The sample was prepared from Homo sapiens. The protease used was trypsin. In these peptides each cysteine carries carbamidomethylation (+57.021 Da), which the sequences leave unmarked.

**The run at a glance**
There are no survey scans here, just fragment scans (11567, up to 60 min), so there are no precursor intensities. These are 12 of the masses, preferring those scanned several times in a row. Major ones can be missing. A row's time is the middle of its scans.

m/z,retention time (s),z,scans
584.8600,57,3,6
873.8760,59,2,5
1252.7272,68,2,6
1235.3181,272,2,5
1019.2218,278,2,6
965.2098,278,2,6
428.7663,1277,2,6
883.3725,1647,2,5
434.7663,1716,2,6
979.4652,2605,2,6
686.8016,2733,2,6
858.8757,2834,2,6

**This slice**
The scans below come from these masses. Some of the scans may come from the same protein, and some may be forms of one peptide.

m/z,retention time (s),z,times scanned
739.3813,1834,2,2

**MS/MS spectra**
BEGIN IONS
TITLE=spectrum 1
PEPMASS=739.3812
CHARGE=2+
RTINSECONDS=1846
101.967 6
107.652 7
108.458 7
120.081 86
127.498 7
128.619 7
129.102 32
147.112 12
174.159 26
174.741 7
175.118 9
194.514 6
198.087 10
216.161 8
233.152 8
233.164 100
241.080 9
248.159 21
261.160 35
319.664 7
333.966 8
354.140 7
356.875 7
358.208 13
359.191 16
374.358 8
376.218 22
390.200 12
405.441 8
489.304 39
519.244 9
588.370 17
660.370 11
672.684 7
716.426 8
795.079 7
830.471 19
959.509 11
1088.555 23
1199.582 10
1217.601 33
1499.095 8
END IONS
Best candidate: FLEQ(+0.98)Q(+0.98)NQVLQTK [high, 98%]
Protein: Keratin, type II cytoskeletal 1 (KRT1, P04264) (or a close relative), a common contaminant
Ion assignments:
imm. F	120.081
y1-18	129.102
y1	147.112
a2	233.164
y2	248.159
b2	261.160
y3-18	358.208
y3-17	359.191
y3	376.218
b3	390.200
y4	489.304
b4	519.244
y5	588.370
y6	716.426
y7	830.471
y8	959.509
y9	1088.555
y10-18	1199.582
y10	1217.601

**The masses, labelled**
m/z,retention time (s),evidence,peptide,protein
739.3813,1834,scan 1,FLEQ(+0.98)Q(+0.98)NQVLQTK,"KRT1 (or a close relative), a contaminant"